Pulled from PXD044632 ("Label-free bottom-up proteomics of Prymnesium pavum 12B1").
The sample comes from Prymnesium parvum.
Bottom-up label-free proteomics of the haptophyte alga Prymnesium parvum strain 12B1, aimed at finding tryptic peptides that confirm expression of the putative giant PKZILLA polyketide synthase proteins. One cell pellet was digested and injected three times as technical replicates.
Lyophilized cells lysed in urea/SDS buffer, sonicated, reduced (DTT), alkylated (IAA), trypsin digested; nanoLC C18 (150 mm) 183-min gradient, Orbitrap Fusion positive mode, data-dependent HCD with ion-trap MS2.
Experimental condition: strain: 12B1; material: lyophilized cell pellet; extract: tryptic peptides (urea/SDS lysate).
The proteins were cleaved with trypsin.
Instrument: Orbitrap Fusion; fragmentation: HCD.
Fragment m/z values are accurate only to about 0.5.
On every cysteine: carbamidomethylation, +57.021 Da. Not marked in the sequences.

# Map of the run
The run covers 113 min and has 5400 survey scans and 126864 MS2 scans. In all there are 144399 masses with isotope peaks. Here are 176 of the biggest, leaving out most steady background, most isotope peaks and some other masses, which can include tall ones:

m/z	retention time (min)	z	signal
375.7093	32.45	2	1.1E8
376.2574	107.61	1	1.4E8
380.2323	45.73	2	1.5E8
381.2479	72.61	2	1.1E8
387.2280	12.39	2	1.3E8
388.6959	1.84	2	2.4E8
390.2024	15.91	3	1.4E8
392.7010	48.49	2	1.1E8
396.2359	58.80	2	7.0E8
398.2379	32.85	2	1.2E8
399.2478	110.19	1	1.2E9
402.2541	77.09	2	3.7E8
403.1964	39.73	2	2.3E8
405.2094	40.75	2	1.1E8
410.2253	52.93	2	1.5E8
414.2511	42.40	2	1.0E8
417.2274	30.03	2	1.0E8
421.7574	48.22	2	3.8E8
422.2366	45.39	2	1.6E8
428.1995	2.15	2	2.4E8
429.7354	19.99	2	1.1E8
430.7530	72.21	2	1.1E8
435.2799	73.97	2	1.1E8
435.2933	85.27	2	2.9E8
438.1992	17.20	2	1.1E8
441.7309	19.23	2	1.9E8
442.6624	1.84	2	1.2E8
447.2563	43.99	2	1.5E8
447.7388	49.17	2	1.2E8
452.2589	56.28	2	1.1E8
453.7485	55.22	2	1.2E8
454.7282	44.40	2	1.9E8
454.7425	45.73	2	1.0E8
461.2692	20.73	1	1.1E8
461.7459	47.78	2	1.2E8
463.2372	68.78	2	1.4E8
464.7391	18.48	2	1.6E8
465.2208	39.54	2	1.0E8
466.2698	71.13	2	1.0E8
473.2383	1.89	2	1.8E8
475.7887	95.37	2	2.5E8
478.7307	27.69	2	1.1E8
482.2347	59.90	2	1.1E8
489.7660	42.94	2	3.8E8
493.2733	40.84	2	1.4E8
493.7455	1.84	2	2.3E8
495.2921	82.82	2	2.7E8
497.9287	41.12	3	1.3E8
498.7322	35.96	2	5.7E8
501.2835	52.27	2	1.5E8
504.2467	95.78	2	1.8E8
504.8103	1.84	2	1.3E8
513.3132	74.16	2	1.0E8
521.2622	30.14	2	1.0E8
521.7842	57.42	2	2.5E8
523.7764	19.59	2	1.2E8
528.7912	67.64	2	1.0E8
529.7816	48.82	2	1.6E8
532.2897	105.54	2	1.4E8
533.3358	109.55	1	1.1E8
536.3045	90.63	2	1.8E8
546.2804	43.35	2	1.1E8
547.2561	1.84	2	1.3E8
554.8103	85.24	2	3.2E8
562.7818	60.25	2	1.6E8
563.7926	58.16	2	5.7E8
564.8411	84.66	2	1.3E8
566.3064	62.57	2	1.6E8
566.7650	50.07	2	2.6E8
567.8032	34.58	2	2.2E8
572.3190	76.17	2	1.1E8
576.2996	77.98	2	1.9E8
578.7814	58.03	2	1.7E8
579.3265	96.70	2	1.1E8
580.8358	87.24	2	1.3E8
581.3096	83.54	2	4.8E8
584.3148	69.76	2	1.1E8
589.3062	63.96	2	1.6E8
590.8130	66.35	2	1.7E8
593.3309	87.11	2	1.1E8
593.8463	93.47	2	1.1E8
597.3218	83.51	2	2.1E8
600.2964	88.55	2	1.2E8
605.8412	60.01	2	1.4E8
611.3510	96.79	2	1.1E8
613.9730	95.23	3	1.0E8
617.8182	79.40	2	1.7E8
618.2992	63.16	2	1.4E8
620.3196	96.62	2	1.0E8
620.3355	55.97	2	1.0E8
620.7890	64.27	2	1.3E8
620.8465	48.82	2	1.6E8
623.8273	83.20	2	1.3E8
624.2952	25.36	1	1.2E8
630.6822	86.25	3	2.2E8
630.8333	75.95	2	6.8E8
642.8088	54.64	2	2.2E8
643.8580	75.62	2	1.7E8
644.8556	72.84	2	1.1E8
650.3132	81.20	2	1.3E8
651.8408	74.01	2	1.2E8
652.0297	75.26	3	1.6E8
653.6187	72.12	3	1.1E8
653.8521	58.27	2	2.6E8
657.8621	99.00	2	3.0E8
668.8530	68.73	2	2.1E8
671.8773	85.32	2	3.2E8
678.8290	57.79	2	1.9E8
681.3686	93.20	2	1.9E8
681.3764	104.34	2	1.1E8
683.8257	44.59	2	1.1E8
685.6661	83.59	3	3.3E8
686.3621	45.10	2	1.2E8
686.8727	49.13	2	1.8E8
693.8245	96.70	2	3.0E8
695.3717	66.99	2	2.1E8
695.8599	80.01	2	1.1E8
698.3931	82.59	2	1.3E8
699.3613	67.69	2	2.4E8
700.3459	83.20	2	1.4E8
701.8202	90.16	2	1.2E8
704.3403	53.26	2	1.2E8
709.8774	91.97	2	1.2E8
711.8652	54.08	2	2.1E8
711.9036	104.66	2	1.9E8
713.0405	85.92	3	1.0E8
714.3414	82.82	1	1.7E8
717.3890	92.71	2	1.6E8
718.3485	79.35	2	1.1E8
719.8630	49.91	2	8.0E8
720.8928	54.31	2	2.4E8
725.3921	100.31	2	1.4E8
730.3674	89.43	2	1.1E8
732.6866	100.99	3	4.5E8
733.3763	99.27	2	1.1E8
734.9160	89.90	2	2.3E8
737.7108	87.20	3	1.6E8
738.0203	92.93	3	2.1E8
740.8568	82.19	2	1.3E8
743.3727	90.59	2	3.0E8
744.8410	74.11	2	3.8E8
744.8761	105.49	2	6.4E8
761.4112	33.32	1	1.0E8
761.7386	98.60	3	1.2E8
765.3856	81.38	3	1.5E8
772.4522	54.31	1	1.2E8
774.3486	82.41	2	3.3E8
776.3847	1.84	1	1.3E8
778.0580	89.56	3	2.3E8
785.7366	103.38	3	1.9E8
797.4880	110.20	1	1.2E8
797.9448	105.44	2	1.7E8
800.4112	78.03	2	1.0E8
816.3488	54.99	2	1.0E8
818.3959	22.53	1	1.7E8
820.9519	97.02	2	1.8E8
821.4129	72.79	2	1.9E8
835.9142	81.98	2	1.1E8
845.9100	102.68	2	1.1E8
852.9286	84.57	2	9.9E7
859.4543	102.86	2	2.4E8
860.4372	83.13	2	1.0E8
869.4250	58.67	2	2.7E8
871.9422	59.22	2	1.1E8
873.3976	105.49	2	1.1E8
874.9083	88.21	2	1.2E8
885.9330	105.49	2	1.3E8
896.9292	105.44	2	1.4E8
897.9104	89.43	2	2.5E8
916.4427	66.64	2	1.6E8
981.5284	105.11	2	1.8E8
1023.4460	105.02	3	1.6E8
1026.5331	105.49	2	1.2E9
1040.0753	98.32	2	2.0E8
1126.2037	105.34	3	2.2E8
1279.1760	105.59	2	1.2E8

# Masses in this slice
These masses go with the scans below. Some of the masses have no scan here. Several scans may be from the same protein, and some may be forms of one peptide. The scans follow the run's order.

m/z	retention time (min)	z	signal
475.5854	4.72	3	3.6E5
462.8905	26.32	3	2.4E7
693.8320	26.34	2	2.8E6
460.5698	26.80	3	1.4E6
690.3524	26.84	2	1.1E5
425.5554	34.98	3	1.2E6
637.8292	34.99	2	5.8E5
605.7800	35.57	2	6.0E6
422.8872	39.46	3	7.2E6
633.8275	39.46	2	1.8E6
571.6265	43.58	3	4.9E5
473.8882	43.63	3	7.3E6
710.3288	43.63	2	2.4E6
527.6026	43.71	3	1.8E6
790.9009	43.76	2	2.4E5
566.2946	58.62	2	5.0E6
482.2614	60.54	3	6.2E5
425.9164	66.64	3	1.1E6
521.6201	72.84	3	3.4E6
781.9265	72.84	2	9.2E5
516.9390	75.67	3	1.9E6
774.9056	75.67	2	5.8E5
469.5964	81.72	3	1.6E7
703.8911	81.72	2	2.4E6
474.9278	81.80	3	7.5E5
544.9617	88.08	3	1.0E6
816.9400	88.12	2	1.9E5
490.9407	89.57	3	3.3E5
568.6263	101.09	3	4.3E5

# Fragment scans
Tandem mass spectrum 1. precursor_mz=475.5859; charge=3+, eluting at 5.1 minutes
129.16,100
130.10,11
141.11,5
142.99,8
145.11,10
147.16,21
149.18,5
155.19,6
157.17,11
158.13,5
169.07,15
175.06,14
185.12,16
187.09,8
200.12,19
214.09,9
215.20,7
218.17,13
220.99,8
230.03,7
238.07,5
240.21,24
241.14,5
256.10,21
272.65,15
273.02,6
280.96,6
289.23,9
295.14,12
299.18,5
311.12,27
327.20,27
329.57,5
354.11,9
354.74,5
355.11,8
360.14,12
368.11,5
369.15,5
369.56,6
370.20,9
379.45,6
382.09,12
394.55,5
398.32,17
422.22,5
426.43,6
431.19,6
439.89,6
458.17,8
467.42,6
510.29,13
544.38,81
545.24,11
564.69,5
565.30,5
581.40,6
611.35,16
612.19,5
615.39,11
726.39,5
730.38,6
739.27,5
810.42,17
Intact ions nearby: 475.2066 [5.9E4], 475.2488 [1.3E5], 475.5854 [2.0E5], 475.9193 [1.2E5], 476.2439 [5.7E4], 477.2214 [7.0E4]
Annotated peaks: 147.16 is y1 +K, 218.17 is y2 +A, 289.23 is y3 +A, 145.11 is y3 2+, 360.14 is y4 +A, 431.19 is y5 +A, 544.38 is y6 +P(ox), 272.65 is y6 2+, 615.39 is y7 +A, 730.38 is y8 +D, 458.17 is y10 2+ +AN, 200.12 is b2 +AK, 149.18 is b3 2+ +P, 185.12 is b4 2+ +A, 510.29 is b6 +AA, 581.40 is b7 +A, 810.42 is b9 +ND, 129.16 is y1-H2O, 422.22 is b5-NH3, 545.24 is y6 M+1
Possible peptides: {"AKPAAAANDAP(ox)AAAAK": "90%"}

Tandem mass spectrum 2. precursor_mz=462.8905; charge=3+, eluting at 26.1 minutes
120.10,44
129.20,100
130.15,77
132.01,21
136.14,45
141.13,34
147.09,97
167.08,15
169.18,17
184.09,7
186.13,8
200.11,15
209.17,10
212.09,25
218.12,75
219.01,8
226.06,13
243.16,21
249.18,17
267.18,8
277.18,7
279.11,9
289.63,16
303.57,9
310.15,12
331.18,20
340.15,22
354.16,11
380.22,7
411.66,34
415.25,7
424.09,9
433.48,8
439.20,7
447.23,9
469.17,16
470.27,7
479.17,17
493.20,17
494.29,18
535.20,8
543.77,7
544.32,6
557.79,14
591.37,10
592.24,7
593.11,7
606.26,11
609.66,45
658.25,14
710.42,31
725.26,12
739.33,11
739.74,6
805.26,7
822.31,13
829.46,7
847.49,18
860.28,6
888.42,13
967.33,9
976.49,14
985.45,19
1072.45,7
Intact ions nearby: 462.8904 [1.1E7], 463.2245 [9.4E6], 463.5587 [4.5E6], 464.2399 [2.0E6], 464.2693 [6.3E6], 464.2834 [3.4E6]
Annotated peaks: 147.09 is y1 +K, 218.12 is y2 +A, 331.18 is y3 +L, 494.29 is y4 +Y, 710.42 is y6 +TD, 847.49 is y7 +H, 424.09 is y7 2+, 976.49 is y8 +E, 658.25 is y11 2+ +PNQ, 169.18 is b2 +AP, 447.23 is b8 2+, 129.20 is y1-H2O, 200.11 is y2-H2O, 591.37 is y5-H2O, 829.46 is y7-H2O, 415.25 is y7-H2O 2+, 543.77 is y9-H2O 2+, 141.13 is a2, 609.66 is y10 2+ or y5, 136.14 is imm Y
Possible peptides: {"APNQEHTDYLAK": "99%"}

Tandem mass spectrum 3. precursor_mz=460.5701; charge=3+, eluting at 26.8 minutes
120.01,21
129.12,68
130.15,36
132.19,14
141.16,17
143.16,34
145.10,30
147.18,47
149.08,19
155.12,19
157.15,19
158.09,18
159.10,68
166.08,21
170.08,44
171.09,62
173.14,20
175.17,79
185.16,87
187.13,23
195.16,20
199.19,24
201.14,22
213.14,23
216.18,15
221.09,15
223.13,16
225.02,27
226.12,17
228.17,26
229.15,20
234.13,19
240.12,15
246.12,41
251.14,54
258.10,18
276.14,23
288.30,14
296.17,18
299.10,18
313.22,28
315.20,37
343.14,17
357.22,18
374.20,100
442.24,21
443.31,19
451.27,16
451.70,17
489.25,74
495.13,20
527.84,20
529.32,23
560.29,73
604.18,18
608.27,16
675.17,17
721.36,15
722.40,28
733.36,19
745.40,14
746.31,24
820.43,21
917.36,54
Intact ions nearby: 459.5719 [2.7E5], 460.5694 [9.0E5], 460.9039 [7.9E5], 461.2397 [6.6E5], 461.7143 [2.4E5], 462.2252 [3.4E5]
Annotated peaks: 175.17 is y1 +R, 246.12 is y2 +A, 374.20 is y3 +Q, 489.25 is y4 +D, 560.29 is y5 +A, 746.31 is y7 +AD, 917.36 is y9 +GN, 527.84 is y10 2+ +H, 213.14 is b2 +VL, 820.43 is b8, 228.17 is y2-H2O, 357.22 is y3-NH3, 195.16 is b2-H2O, 185.16 is a2
Possible peptides: {"VLLHGNADADQAR": "99%"}

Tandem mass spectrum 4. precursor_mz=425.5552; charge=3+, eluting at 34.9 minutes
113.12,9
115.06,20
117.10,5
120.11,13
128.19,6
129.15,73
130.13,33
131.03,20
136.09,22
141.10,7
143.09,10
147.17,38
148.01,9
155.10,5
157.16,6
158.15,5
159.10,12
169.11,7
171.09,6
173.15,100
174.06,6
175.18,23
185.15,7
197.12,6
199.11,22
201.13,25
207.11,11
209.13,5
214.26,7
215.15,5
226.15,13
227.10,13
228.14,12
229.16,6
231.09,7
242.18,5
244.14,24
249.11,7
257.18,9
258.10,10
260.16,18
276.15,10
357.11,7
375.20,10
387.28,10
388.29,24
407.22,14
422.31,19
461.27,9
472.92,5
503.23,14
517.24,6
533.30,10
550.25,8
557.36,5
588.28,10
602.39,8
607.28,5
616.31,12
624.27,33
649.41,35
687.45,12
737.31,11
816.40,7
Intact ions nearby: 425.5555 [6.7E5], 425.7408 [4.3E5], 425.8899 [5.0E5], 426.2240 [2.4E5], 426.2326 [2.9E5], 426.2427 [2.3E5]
Annotated peaks: 147.17 is y1 +K, 260.16 is y2 +L, 388.29 is y4 +GA, 503.23 is y5 +D, 616.31 is y6 +L, 687.45 is y7 +A, 816.40 is y8 +E, 602.39 is y12 2+, 159.10 is b2 +AS, 588.28 is b6, 129.15 is y1-H2O, 242.18 is y2-H2O, 141.10 is b2-H2O
Possible peptides: {"ASGDKEALDGALK": "99%"}

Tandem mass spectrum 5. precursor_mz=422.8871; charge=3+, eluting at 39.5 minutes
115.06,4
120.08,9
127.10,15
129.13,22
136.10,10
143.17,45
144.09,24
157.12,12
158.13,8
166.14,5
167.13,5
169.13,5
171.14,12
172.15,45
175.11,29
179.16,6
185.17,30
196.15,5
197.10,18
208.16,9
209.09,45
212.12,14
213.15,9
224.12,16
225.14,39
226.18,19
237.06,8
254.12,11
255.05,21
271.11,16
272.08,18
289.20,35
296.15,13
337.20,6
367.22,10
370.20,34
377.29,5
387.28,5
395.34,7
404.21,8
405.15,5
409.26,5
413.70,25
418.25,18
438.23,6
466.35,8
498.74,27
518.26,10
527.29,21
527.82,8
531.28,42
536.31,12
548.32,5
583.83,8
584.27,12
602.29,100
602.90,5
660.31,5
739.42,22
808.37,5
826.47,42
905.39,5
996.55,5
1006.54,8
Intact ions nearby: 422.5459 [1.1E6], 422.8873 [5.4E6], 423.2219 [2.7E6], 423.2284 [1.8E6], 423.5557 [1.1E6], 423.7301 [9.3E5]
Annotated peaks: 175.11 is y1 +R, 289.20 is y2 +N, 418.25 is y3 +E, 531.28 is y4 +L, 602.29 is y5 +A, 739.42 is y6 +H, 370.20 is y6 2+, 826.47 is y7 +S, 413.70 is y7 2+, 996.55 is y9 +GI, 498.74 is y9 2+, 548.32 is y10 2+ +V, 172.15 is b2 +NG, 157.12 is y1-H2O, 272.08 is y2-NH3, 584.27 is y5-H2O, 254.12 is b3-NH3, 271.11 is b3 or y2-H2O
Possible peptides: {"NGVGISHALENR": "99%"}

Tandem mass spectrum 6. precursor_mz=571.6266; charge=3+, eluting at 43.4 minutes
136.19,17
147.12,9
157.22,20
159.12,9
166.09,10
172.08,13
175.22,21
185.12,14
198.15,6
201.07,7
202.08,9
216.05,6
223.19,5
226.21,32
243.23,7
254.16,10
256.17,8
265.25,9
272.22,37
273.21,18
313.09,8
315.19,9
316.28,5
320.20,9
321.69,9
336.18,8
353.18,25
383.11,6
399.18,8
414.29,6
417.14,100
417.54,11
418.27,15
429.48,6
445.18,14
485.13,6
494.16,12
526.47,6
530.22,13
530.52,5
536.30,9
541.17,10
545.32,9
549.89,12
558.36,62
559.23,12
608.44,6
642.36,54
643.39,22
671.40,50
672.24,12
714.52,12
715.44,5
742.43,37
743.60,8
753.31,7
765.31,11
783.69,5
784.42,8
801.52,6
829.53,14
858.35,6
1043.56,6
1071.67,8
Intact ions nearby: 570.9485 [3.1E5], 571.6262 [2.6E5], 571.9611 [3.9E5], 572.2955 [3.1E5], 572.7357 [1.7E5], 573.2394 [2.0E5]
Annotated peaks: 166.09 is y1 +M(ox), 320.20 is y3 +PG, 417.14 is y4 +P, 545.32 is y5 +K, 642.36 is y6 +P, 321.69 is y6 2+, 136.19 is b3 2+ +RGG, 445.18 is b5 +SS, 558.36 is b6 +L, 671.40 is b7 +L, 336.18 is b7 2+, 742.43 is b8 +A, 829.53 is b9 +S, 1071.67 is b11 +NQ, 536.30 is b11 2+, 399.18 is y4-H2O, 753.31 is y7-NH3, 254.16 is b3-NH3, 243.23 is a3, 559.23 is b6 M+1, 643.39 is y6 M+1, 672.24 is b7 M+1, 743.60 is b8 M+1
Possible peptides: {"RGGSSLLASNQPKPPGM(ox)": "99%"}

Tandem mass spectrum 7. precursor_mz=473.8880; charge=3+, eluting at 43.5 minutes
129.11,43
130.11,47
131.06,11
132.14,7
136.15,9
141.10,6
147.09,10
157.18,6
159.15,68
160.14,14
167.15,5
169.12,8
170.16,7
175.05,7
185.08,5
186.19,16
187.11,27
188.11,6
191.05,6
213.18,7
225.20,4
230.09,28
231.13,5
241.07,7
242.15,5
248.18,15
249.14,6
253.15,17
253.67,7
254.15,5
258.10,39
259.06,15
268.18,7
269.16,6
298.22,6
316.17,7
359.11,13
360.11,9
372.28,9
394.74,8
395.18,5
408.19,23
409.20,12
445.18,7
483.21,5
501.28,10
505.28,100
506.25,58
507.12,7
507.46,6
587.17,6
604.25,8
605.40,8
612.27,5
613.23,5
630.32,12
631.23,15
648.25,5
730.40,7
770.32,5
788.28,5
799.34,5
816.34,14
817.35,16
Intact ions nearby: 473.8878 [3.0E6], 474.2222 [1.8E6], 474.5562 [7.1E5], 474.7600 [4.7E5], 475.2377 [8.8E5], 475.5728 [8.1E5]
Annotated peaks: 147.09 is y1 +K, 248.18 is y2 +T, 408.19 is y3 +C, 505.28 is y4 +P, 253.15 is y4 2+, 604.25 is y5 +V, 186.19 is b2 +GK, 372.28 is b4 +GE, 501.28 is b5 +E, 630.32 is b6 +E, 816.34 is b7 +W, 129.11 is y1-H2O, 130.11 is y1-NH3, 230.09 is y2-H2O, 169.12 is b2-NH3, 225.20 is b3-H2O, 483.21 is b5-H2O, 612.27 is b6-H2O, 799.34 is b7-NH3, 159.15 is imm W
Possible peptides: {"GKGEEEWVPCTK": "99%"}

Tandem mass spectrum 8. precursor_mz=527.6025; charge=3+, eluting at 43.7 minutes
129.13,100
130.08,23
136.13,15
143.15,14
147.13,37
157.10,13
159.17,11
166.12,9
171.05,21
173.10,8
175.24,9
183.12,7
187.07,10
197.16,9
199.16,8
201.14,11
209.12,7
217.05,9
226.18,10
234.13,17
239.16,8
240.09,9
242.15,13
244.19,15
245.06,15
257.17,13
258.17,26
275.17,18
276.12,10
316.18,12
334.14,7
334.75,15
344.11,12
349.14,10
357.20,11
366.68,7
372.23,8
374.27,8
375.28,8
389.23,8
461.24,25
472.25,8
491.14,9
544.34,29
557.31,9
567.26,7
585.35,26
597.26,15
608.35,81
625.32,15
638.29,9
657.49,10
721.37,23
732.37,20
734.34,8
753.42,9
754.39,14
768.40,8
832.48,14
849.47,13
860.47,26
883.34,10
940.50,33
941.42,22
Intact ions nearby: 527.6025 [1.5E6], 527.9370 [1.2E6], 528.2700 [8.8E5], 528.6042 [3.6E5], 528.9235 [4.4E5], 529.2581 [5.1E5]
Annotated peaks: 147.13 is y1 +K, 275.17 is y2 +Q, 374.27 is y3 +V, 461.24 is y4 +S, 608.35 is y5 +M(ox), 721.37 is y6 +I, 849.47 is y7 +Q, 734.34 is y12 2+, 242.15 is b2 +LK, 357.20 is b3 +D, 585.35 is b5 +EV, 732.37 is b6 +M(ox), 366.68 is b6 2+, 860.47 is b7 +Q, 129.13 is y1-H2O, 257.17 is y2-H2O, 258.17 is y2-NH3, 567.26 is b5-H2O, 557.31 is a5, 832.48 is y7-NH3 or a7
Possible peptides: {"LKDEVM(ox)QIM(ox)SVQK": "99%"}

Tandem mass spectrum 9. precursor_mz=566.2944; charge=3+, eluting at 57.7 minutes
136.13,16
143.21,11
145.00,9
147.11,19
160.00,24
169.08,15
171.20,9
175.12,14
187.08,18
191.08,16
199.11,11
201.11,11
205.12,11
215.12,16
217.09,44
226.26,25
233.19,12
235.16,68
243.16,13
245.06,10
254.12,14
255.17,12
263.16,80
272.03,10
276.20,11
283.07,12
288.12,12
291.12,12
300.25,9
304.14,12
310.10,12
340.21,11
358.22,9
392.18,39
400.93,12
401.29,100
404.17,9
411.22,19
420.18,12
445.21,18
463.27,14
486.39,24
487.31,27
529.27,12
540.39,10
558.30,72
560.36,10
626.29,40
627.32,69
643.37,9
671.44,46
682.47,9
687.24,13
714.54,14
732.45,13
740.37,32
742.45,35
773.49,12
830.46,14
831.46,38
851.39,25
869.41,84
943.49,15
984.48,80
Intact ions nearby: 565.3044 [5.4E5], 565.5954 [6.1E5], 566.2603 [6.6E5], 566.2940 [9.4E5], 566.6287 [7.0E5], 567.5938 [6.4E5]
Compared with scan 6, the neutral mass is about 16.00 Da lighter. The peaks in common include scan 6's b3 2+, b5, b6 and b7. Shifted by that mass: scan 6's y3 to 304.14, y4 to 401.29, y5 to 529.27, y6 to 626.29.
Annotated peaks: 304.14 is y3 +PGM, 401.29 is y4 +P, 529.27 is y5 +K, 626.29 is y6 +P, 627.32 is y12 2+, 136.13 is b3 2+ +RGG, 358.22 is b4 +S, 445.21 is b5 +S, 558.30 is b6 +L, 671.44 is b7 +L, 943.49 is b10 +ASN, 851.39 is y8-NH3, 254.12 is b3-NH3, 340.21 is b4-H2O, 463.27 is b10-H2O 2+, 243.16 is a3, 643.37 is a7, 742.45 is b8 or y15 2+, 560.36 is prec-H2O 3+
Possible peptides: {"RGGSSLLASNQPKPPGM": "99%"}

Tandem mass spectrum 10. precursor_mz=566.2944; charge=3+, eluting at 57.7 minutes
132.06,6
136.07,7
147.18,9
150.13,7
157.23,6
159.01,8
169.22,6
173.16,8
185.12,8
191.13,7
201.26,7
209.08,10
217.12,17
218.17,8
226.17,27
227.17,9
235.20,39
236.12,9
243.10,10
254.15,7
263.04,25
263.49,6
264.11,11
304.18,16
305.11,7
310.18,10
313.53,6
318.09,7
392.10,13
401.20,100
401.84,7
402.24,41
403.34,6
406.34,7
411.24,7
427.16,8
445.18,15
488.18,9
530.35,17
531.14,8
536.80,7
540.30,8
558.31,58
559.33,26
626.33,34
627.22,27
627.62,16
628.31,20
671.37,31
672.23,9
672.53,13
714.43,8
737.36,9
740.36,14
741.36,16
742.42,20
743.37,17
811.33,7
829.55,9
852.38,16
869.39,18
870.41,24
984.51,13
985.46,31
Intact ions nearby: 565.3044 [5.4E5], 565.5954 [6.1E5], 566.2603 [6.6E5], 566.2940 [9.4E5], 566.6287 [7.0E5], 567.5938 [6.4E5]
The same precursor as scan 9 and at about the same time. The peaks in common include scan 9's b3 2+, b5, b6, b7, y3, y4 and y6.
Annotated peaks: 150.13 is y1 +M, 304.18 is y3 +PG, 401.20 is y4 +P, 626.33 is y6 +PK, 136.07 is b3 2+ +RGG, 445.18 is b5 +SS, 558.31 is b6 +L, 671.37 is b7 +L, 829.55 is b9 +AS, 132.06 is y1-H2O, 254.15 is b3-NH3, 427.16 is b5-H2O, 540.30 is b6-H2O, 406.34 is b9-H2O 2+, 243.10 is a3, 530.35 is a6, 742.42 is b8 or y15 2+, 559.33 is b6 M+1, 672.23 is b7 M+1
Possible peptides: {"RGGSSLLASNQPKPPGM": "99%"}

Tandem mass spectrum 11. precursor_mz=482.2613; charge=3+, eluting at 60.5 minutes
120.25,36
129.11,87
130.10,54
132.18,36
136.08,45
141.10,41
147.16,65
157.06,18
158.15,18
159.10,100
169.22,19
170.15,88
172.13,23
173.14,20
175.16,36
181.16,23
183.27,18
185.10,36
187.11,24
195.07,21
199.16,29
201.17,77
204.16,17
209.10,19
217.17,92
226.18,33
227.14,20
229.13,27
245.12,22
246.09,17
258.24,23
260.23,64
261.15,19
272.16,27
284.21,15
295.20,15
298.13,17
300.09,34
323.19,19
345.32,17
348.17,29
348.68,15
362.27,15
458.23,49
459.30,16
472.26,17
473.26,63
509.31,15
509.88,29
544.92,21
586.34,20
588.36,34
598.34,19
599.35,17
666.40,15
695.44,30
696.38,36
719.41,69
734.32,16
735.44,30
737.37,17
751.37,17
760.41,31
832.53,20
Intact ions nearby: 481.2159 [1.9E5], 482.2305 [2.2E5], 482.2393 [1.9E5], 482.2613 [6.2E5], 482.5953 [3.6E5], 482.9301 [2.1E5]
Annotated peaks: 147.16 is y1 +K, 260.23 is y2 +L, 666.40 is y11 2+, 300.09 is b2 +IW, 472.26 is b4 +AT, 586.34 is b5 +N, 129.11 is y1-H2O, 272.16 is a2, 159.10 is imm W
Possible peptides: {"IWATNKNEIDLK": "85%", "none of these": "15%"}

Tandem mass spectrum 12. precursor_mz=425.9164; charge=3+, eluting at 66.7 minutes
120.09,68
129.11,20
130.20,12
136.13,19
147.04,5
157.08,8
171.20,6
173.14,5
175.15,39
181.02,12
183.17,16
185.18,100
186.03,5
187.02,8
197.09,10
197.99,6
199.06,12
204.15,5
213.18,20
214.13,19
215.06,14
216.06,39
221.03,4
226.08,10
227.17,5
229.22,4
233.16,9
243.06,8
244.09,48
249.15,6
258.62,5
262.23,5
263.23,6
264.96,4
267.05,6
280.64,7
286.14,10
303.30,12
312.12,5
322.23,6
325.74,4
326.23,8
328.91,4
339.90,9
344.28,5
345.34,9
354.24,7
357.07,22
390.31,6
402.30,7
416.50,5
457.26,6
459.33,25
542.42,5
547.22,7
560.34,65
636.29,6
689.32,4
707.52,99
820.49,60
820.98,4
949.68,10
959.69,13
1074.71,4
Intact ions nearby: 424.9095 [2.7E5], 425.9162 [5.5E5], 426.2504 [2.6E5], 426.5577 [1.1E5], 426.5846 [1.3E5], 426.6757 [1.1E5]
Annotated peaks: 175.15 is y1 +R, 303.30 is y2 +K, 402.30 is y3 +V, 459.33 is y4 +G, 560.34 is y5 +T, 280.64 is y5 2+, 707.52 is y6 +F, 354.24 is y6 2+, 820.49 is y7 +L, 949.68 is y8 +E, 213.18 is b2 +LV, 157.08 is y1-H2O, 286.14 is y2-NH3, 345.34 is y6-H2O 2+, 185.18 is a2, 120.09 is imm F
Possible peptides: {"LVNELFTGVKR": "99%"}

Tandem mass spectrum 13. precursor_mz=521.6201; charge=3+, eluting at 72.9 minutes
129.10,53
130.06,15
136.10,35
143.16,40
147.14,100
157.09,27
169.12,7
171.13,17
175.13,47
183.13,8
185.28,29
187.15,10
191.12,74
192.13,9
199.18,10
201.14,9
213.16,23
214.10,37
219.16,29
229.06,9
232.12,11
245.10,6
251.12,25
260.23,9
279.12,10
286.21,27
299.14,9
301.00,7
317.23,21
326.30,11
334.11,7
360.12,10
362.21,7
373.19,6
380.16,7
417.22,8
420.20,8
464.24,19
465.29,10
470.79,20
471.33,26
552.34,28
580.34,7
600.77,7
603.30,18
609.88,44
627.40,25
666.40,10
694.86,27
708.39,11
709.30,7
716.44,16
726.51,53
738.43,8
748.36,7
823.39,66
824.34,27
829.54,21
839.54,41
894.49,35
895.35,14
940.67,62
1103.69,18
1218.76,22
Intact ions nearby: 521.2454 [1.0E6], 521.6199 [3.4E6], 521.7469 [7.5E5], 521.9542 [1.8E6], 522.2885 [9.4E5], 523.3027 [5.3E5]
Annotated peaks: 147.14 is y1 +K, 260.23 is y2 +L, 317.23 is y3 +G, 471.33 is y5 +PG, 627.40 is y6 +R, 726.51 is y7 +V, 839.54 is y8 +I, 420.20 is y8 2+, 940.67 is y9 +T, 470.79 is y9 2+, 1103.69 is y10 +Y, 552.34 is y10 2+, 1218.76 is y11 +D, 609.88 is y11 2+, 666.40 is y12 2+ +L, 694.86 is y13 2+ +G, 738.43 is y14 2+ +S, 175.13 is b2 +SS, 232.12 is b3 +G, 129.10 is y1-H2O, 157.09 is b2-H2O, 214.10 is b3-H2O, 136.10 is imm Y
Possible peptides: {"SSGLDYTIVRPGGLK": "99%"}

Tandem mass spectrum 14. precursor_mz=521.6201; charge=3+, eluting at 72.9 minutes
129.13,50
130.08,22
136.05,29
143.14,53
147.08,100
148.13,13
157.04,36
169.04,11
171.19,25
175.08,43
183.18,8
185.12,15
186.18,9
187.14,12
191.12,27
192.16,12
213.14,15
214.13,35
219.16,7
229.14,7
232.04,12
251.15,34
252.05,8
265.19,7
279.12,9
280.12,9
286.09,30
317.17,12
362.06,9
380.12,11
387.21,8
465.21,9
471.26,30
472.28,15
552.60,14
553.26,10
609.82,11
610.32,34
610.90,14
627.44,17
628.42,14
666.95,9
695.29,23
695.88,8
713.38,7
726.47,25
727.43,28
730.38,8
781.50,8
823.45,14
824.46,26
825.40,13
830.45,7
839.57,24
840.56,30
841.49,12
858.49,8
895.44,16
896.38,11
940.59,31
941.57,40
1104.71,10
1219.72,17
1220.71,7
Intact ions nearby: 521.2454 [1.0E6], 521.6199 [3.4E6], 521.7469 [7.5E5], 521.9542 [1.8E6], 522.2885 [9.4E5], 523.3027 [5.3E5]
The same precursor as scan 13 and at about the same time. The peaks in common include that scan's y5, y6, y7, y8, y9, y10 2+, y11 2+ and y13 2+.
Annotated peaks: 147.08 is y1 +K, 471.26 is y5, 627.44 is y6 +R, 726.47 is y7 +V, 839.57 is y8 +I, 940.59 is y9 +T, 552.60 is y10 2+ +Y, 610.32 is y11 2+ +D, 695.29 is y13 2+ +GL, 175.08 is b2 +SS, 232.04 is b3 +G, 129.13 is y1-H2O, 157.04 is b2-H2O, 214.13 is b3-H2O, 317.17 is y3 or a4, 136.05 is imm Y
Possible peptides: {"SSGLDYTIVRPGGLK": "99%"}

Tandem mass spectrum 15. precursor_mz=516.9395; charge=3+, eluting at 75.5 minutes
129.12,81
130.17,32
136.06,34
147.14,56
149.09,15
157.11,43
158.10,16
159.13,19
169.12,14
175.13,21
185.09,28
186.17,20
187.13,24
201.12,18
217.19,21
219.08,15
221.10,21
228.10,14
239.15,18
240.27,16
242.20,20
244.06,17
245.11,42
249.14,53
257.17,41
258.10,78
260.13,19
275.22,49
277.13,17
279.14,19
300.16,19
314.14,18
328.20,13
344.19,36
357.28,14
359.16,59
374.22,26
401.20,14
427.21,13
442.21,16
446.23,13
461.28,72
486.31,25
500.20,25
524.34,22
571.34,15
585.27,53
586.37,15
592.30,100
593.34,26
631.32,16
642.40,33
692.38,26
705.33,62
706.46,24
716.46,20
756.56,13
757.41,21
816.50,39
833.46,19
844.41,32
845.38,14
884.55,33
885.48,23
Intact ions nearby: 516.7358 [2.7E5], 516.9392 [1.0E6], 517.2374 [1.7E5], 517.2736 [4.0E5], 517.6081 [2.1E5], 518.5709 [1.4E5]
Relative to scan 8, this peptide measures about 31.99 Da lighter. Shared peaks include scan 8's b2, b3, b5, y1, y2, y3 and y4.
Annotated peaks: 147.14 is y1 +K, 275.22 is y2 +Q, 374.22 is y3 +V, 461.28 is y4 +S, 592.30 is y5 +M, 705.33 is y6 +I, 833.46 is y7 +Q, 242.20 is b2 +LK, 357.28 is b3 +D, 486.31 is b4 +E, 585.27 is b5 +V, 716.46 is b6 +M, 359.16 is b6 2+, 844.41 is b7 +Q, 129.12 is y1-H2O, 257.17 is y2-H2O, 586.37 is b5 M+1, 593.34 is y5 M+1, 706.46 is y6 M+1, 845.38 is b7 M+1
Possible peptides: {"LKDEVMQIMSVQK": "99%"}

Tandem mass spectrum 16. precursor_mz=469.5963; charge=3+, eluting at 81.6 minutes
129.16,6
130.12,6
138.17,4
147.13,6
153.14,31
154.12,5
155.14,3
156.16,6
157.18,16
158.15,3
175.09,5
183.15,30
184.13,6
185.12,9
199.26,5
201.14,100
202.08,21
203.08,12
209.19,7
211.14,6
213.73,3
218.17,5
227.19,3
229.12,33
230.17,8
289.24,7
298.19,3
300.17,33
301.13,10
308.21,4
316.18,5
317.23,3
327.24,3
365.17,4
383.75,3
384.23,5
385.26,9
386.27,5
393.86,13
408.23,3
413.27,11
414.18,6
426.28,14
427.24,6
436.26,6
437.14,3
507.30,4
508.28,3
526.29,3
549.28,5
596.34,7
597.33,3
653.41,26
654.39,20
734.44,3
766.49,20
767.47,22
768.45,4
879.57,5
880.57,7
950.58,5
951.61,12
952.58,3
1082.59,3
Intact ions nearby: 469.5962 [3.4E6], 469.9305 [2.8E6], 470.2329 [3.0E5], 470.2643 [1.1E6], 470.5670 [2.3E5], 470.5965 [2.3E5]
Annotated peaks: 147.13 is y1 +K, 218.17 is y2 +A, 289.24 is y3 +A, 426.28 is y4 +H, 213.73 is y4 2+, 596.34 is y6 +GI, 653.41 is y7 +G, 327.24 is y7 2+, 766.49 is y8 +L, 383.75 is y8 2+, 879.57 is y9 +I, 950.58 is y10 +A, 393.86 is y12 3+ +PM, 229.12 is b2 +EV, 129.16 is y1-H2O, 130.12 is y1-NH3, 408.23 is y4-H2O, 211.14 is b2-H2O, 308.21 is b3-H2O, 201.14 is a2, 298.19 is a3, 427.24 is y4 M+1, 597.33 is y6 M+1
Possible peptides: {"EVPMAILGGIHAAK": "99%"}

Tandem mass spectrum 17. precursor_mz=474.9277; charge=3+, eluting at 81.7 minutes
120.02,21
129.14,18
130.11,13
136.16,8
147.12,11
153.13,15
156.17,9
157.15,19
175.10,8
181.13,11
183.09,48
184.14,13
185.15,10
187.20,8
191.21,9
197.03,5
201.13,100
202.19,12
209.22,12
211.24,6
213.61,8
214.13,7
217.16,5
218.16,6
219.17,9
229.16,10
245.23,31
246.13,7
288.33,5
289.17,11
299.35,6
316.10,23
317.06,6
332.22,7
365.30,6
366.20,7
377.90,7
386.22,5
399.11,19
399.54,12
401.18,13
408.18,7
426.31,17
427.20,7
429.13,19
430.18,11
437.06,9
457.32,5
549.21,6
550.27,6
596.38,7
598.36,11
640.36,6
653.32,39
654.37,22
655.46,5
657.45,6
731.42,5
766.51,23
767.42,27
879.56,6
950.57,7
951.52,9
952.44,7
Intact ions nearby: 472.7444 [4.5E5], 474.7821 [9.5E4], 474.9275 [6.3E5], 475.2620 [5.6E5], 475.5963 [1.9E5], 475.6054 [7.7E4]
Against scan 16, this peptide measures about 15.99 Da heavier. Shared peaks include that scan's y3, y4, y4 2+, y6, y7, y8, y9 and y10. Shifted by that mass, divided by the ion's charge: that scan's y12 3+ to 399.11.
Annotated peaks: 147.12 is y1 +K, 218.16 is y2 +A, 289.17 is y3 +A, 426.31 is y4 +H, 213.61 is y4 2+, 596.38 is y6 +GI, 653.32 is y7 +G, 766.51 is y8 +L, 879.56 is y9 +I, 950.57 is y10 +A, 399.11 is y12 3+ +PM(ox), 229.16 is b2 +EV, 657.45 is b6, 129.14 is y1-H2O, 408.18 is y4-H2O, 211.24 is b2-H2O, 201.13 is a2
Possible peptides: {"EVPM(ox)AILGGIHAAK": "99%"}

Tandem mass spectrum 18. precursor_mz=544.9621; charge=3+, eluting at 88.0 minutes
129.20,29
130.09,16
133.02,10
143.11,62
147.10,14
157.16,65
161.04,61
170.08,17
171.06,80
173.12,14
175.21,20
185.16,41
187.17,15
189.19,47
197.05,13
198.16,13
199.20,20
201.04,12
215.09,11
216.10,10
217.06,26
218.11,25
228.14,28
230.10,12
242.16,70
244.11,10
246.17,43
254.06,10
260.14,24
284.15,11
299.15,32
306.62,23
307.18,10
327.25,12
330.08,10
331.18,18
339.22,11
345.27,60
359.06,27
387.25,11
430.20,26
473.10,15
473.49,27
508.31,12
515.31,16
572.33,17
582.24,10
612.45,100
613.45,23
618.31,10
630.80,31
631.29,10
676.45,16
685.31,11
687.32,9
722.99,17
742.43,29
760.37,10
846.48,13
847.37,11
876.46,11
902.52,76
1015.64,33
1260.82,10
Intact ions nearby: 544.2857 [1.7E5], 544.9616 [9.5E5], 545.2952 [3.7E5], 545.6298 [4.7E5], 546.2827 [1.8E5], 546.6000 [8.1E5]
Annotated peaks: 147.10 is y1 +K, 345.27 is y3 +PT, 173.12 is y3 2+, 473.49 is y4 +K, 572.33 is y5 +V, 742.43 is y7 +GL, 902.52 is y8 +C, 1015.64 is y9 +L, 508.31 is y9 2+, 1260.82 is y11 +NM, 630.80 is y11 2+, 687.32 is y12 2+ +I, 722.99 is y13 2+ +A, 189.19 is b2 +ST, 260.14 is b3 +A, 618.31 is b6 +INM, 129.20 is y1-H2O, 327.25 is y3-H2O, 171.06 is b2-H2O, 242.16 is b3-H2O, 161.04 is a2
Possible peptides: {"STAINMLCGLVKPTK": "99%"}

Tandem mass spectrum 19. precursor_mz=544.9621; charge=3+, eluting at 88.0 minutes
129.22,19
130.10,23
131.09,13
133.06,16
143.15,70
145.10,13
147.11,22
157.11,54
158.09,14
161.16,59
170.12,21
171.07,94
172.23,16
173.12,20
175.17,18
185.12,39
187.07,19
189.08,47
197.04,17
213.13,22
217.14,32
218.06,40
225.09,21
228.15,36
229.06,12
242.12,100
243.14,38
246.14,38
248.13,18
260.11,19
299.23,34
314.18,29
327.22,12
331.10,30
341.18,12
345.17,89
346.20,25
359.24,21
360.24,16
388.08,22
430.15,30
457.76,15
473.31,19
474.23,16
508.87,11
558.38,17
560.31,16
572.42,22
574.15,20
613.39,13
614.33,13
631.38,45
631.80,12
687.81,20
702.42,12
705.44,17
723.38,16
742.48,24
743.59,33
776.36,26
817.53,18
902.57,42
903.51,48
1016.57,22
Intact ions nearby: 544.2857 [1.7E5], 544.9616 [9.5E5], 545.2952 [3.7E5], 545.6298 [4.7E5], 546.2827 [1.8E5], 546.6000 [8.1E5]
The same precursor as scan 18 and at about the same time. Recurring here: scan 18's y3, y3 2+, y4, y5, y7, y8, y12 2+ and y13 2+.
Annotated peaks: 147.11 is y1 +K, 248.13 is y2 +T, 345.17 is y3 +P, 173.12 is y3 2+, 473.31 is y4 +K, 572.42 is y5 +V, 742.48 is y7 +GL, 902.57 is y8 +C, 574.15 is y10 2+ +ML, 687.81 is y12 2+ +IN, 723.38 is y13 2+ +A, 189.08 is b2 +ST, 260.11 is b3 +A, 130.10 is y1-NH3, 327.22 is y3-H2O, 171.07 is b2-H2O, 242.12 is b3-H2O, 161.16 is a2
Possible peptides: {"STAINMLCGLVKPTK": "99%"}

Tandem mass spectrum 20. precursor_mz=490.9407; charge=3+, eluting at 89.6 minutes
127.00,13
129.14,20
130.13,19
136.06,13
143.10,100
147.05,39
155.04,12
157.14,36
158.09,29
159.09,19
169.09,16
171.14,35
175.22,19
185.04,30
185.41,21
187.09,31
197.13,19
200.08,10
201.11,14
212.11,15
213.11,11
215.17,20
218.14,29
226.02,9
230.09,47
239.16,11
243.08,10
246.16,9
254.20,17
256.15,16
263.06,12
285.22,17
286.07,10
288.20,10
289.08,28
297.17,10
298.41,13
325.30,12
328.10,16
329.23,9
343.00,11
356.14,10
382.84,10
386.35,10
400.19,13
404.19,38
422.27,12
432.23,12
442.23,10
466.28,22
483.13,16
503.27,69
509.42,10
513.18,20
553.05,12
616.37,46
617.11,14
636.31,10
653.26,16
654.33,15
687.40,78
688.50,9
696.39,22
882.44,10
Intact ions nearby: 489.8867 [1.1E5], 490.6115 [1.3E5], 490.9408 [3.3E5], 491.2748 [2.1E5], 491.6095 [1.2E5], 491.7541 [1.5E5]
Annotated peaks: 147.05 is y1 +K, 218.14 is y2 +A, 289.08 is y3 +A, 404.19 is y4 +D, 503.27 is y5 +V, 616.37 is y6 +L, 687.40 is y7 +A, 171.14 is b2 +AV, 400.19 is b4 +DN, 513.18 is b5 +L, 129.14 is y1-H2O, 143.10 is a2, 688.50 is y7 M+1
Possible peptides: {"AVDNLGTIALVDAAK": "99%"}

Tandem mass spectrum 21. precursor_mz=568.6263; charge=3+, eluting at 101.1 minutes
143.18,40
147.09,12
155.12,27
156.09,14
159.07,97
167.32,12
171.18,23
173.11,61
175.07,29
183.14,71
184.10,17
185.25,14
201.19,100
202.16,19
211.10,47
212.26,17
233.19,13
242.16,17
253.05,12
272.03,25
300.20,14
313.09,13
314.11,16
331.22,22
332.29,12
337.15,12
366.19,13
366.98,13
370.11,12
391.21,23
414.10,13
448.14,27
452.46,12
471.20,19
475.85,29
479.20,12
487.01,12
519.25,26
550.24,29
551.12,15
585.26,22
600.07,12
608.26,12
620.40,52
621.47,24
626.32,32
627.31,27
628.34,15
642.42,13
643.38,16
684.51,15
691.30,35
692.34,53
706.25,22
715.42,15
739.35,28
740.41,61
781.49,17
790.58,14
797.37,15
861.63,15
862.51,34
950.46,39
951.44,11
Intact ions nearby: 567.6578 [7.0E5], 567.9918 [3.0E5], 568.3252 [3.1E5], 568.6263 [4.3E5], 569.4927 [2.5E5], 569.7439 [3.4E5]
Annotated peaks: 175.07 is y1 +R, 448.14 is y3 +IC, 519.25 is y4 +A, 620.40 is y5 +T, 691.30 is y6 +A, 201.19 is b2 +AE, 272.03 is b3 +A, 715.42 is b8, 173.11 is a2, 621.47 is y5 M+1
Possible peptides: {"AEATASAIQAVATAICR": "99%"}

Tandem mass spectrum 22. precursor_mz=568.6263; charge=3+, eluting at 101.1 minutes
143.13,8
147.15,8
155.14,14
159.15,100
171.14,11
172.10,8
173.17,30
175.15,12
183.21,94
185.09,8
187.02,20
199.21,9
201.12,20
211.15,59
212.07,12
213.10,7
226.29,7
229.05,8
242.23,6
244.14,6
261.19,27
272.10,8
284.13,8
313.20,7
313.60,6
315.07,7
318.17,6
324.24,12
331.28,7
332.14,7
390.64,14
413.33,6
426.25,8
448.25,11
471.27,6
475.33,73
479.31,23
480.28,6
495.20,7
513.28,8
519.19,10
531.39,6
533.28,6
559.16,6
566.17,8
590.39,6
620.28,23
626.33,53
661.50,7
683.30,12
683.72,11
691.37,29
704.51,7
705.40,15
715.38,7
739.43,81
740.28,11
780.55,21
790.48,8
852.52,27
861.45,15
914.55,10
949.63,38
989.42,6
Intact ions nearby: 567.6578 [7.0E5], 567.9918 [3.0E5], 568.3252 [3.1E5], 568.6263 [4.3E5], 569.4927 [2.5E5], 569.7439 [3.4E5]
Same precursor as scan 21 and at about the same time. Shared peaks include that scan's b2, b3, b8, y1, y3, y4, y5 and y6.
Annotated peaks: 175.15 is y1 +R, 448.25 is y3 +IC, 519.19 is y4 +A, 620.28 is y5 +T, 691.37 is y6 +A, 790.48 is y7 +V, 861.45 is y8 +A, 989.42 is y9 +Q, 495.20 is y9 2+, 201.12 is b2 +AE, 272.10 is b3 +A, 531.39 is b6 +TAS, 715.38 is b8 +AI, 914.55 is b10 +QA, 318.17 is y2-NH3, 426.25 is b5-H2O, 513.28 is b6-H2O, 413.33 is b9-H2O 2+, 173.17 is a2, 244.14 is a3
Possible peptides: {"AEATASAIQAVATAICR": "99%"}

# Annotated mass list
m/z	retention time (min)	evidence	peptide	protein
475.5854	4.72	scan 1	AKPAAAANDAP(ox)AAAAK	glutamate--tRNA ligase (A0AB34JQQ0)
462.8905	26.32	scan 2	APNQEHTDYLAK	Small ribosomal subunit protein uS5 (A0AB34J8R8)
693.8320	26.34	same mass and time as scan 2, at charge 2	APNQEHTDYLAK	Small ribosomal subunit protein uS5 (A0AB34J8R8)
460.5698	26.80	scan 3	VLLHGNADADQAR	Insulin-degrading enzyme (A0AB34J1H0)
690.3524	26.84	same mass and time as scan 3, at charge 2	VLLHGNADADQAR	Insulin-degrading enzyme (A0AB34J1H0)
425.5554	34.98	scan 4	ASGDKEALDGALK	glutamate--tRNA ligase (A0AB34JQQ0)
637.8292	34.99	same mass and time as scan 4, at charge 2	ASGDKEALDGALK	glutamate--tRNA ligase (A0AB34JQQ0)
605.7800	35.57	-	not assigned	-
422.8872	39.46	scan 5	NGVGISHALENR	argininosuccinate synthase (A0AB34IC99)
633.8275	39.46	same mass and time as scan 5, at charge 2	NGVGISHALENR	argininosuccinate synthase (A0AB34IC99)
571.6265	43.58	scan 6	RGGSSLLASNQPKPPGM(ox)	Small ribosomal subunit protein uS5 (A0AB34J8R8)
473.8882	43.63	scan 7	GKGEEEWVPCTK	Small ribosomal subunit protein uS5 (A0AB34J8R8)
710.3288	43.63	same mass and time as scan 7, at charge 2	GKGEEEWVPCTK	Small ribosomal subunit protein uS5 (A0AB34J8R8)
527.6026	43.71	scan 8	LKDEVM(ox)QIM(ox)SVQK	Small ribosomal subunit protein uS5 (A0AB34J8R8)
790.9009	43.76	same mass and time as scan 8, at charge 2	LKDEVM(ox)QIM(ox)SVQK	Small ribosomal subunit protein uS5 (A0AB34J8R8)
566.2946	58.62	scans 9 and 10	RGGSSLLASNQPKPPGM	Small ribosomal subunit protein uS5 (A0AB34J8R8)
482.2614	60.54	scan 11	IWATNKNEIDLK	glutamate--tRNA ligase (A0AB34JQQ0)
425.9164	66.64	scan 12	LVNELFTGVKR	ABC transporter domain-containing protein (A0AB34IXV1)
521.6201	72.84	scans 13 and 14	SSGLDYTIVRPGGLK	NAD(P)-binding domain-containing protein (A0AB34JXU5)
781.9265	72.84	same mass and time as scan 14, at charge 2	SSGLDYTIVRPGGLK	NAD(P)-binding domain-containing protein (A0AB34JXU5)
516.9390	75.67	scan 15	LKDEVMQIMSVQK	Small ribosomal subunit protein uS5 (A0AB34J8R8)
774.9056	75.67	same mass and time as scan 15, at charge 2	LKDEVMQIMSVQK	Small ribosomal subunit protein uS5 (A0AB34J8R8)
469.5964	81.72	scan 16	EVPMAILGGIHAAK	Small ribosomal subunit protein uS5 (A0AB34J8R8)
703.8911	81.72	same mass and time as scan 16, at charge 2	EVPMAILGGIHAAK	Small ribosomal subunit protein uS5 (A0AB34J8R8)
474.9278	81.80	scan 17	EVPM(ox)AILGGIHAAK	Small ribosomal subunit protein uS5 (A0AB34J8R8)
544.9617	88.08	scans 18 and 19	STAINMLCGLVKPTK	ABC transporter domain-containing protein (A0AB34IXV1)
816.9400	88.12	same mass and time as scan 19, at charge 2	STAINMLCGLVKPTK	ABC transporter domain-containing protein (A0AB34IXV1)
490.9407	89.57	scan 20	AVDNLGTIALVDAAK	NAD(P)-binding domain-containing protein (A0AB34JXU5)
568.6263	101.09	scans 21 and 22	AEATASAIQAVATAICR	Band 7 domain-containing protein (A0AB34K7G4)

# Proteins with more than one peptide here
- Scans 1, 4 and 11: 3 peptides of glutamate--tRNA ligase (AB1Y20_018074, A0AB34JQQ0). These scans cover residues 22-34, 146-161 and 662-673 of its 878 residues.
- Scans 2, 6, 7, 8, 9, 10, 15, 16 and 17: 5 peptides of Small ribosomal subunit protein uS5 (AB1Y20_004069, A0AB34J8R8). These scans cover residues 42-53, 90-102, 134-147, 252-263 and 269-285 of its 285 residues.
- Scans 12, 18 and 19: 2 peptides of ABC transporter domain-containing protein (AB1Y20_007503, A0AB34IXV1). These scans cover residues 529-543 and 1586-1596 of its 1684 residues.
- Scans 13, 14 and 20: 2 peptides of NAD(P)-binding domain-containing protein (AB1Y20_020616, A0AB34JXU5). These scans cover residues 173-187 and 237-251 of its 319 residues.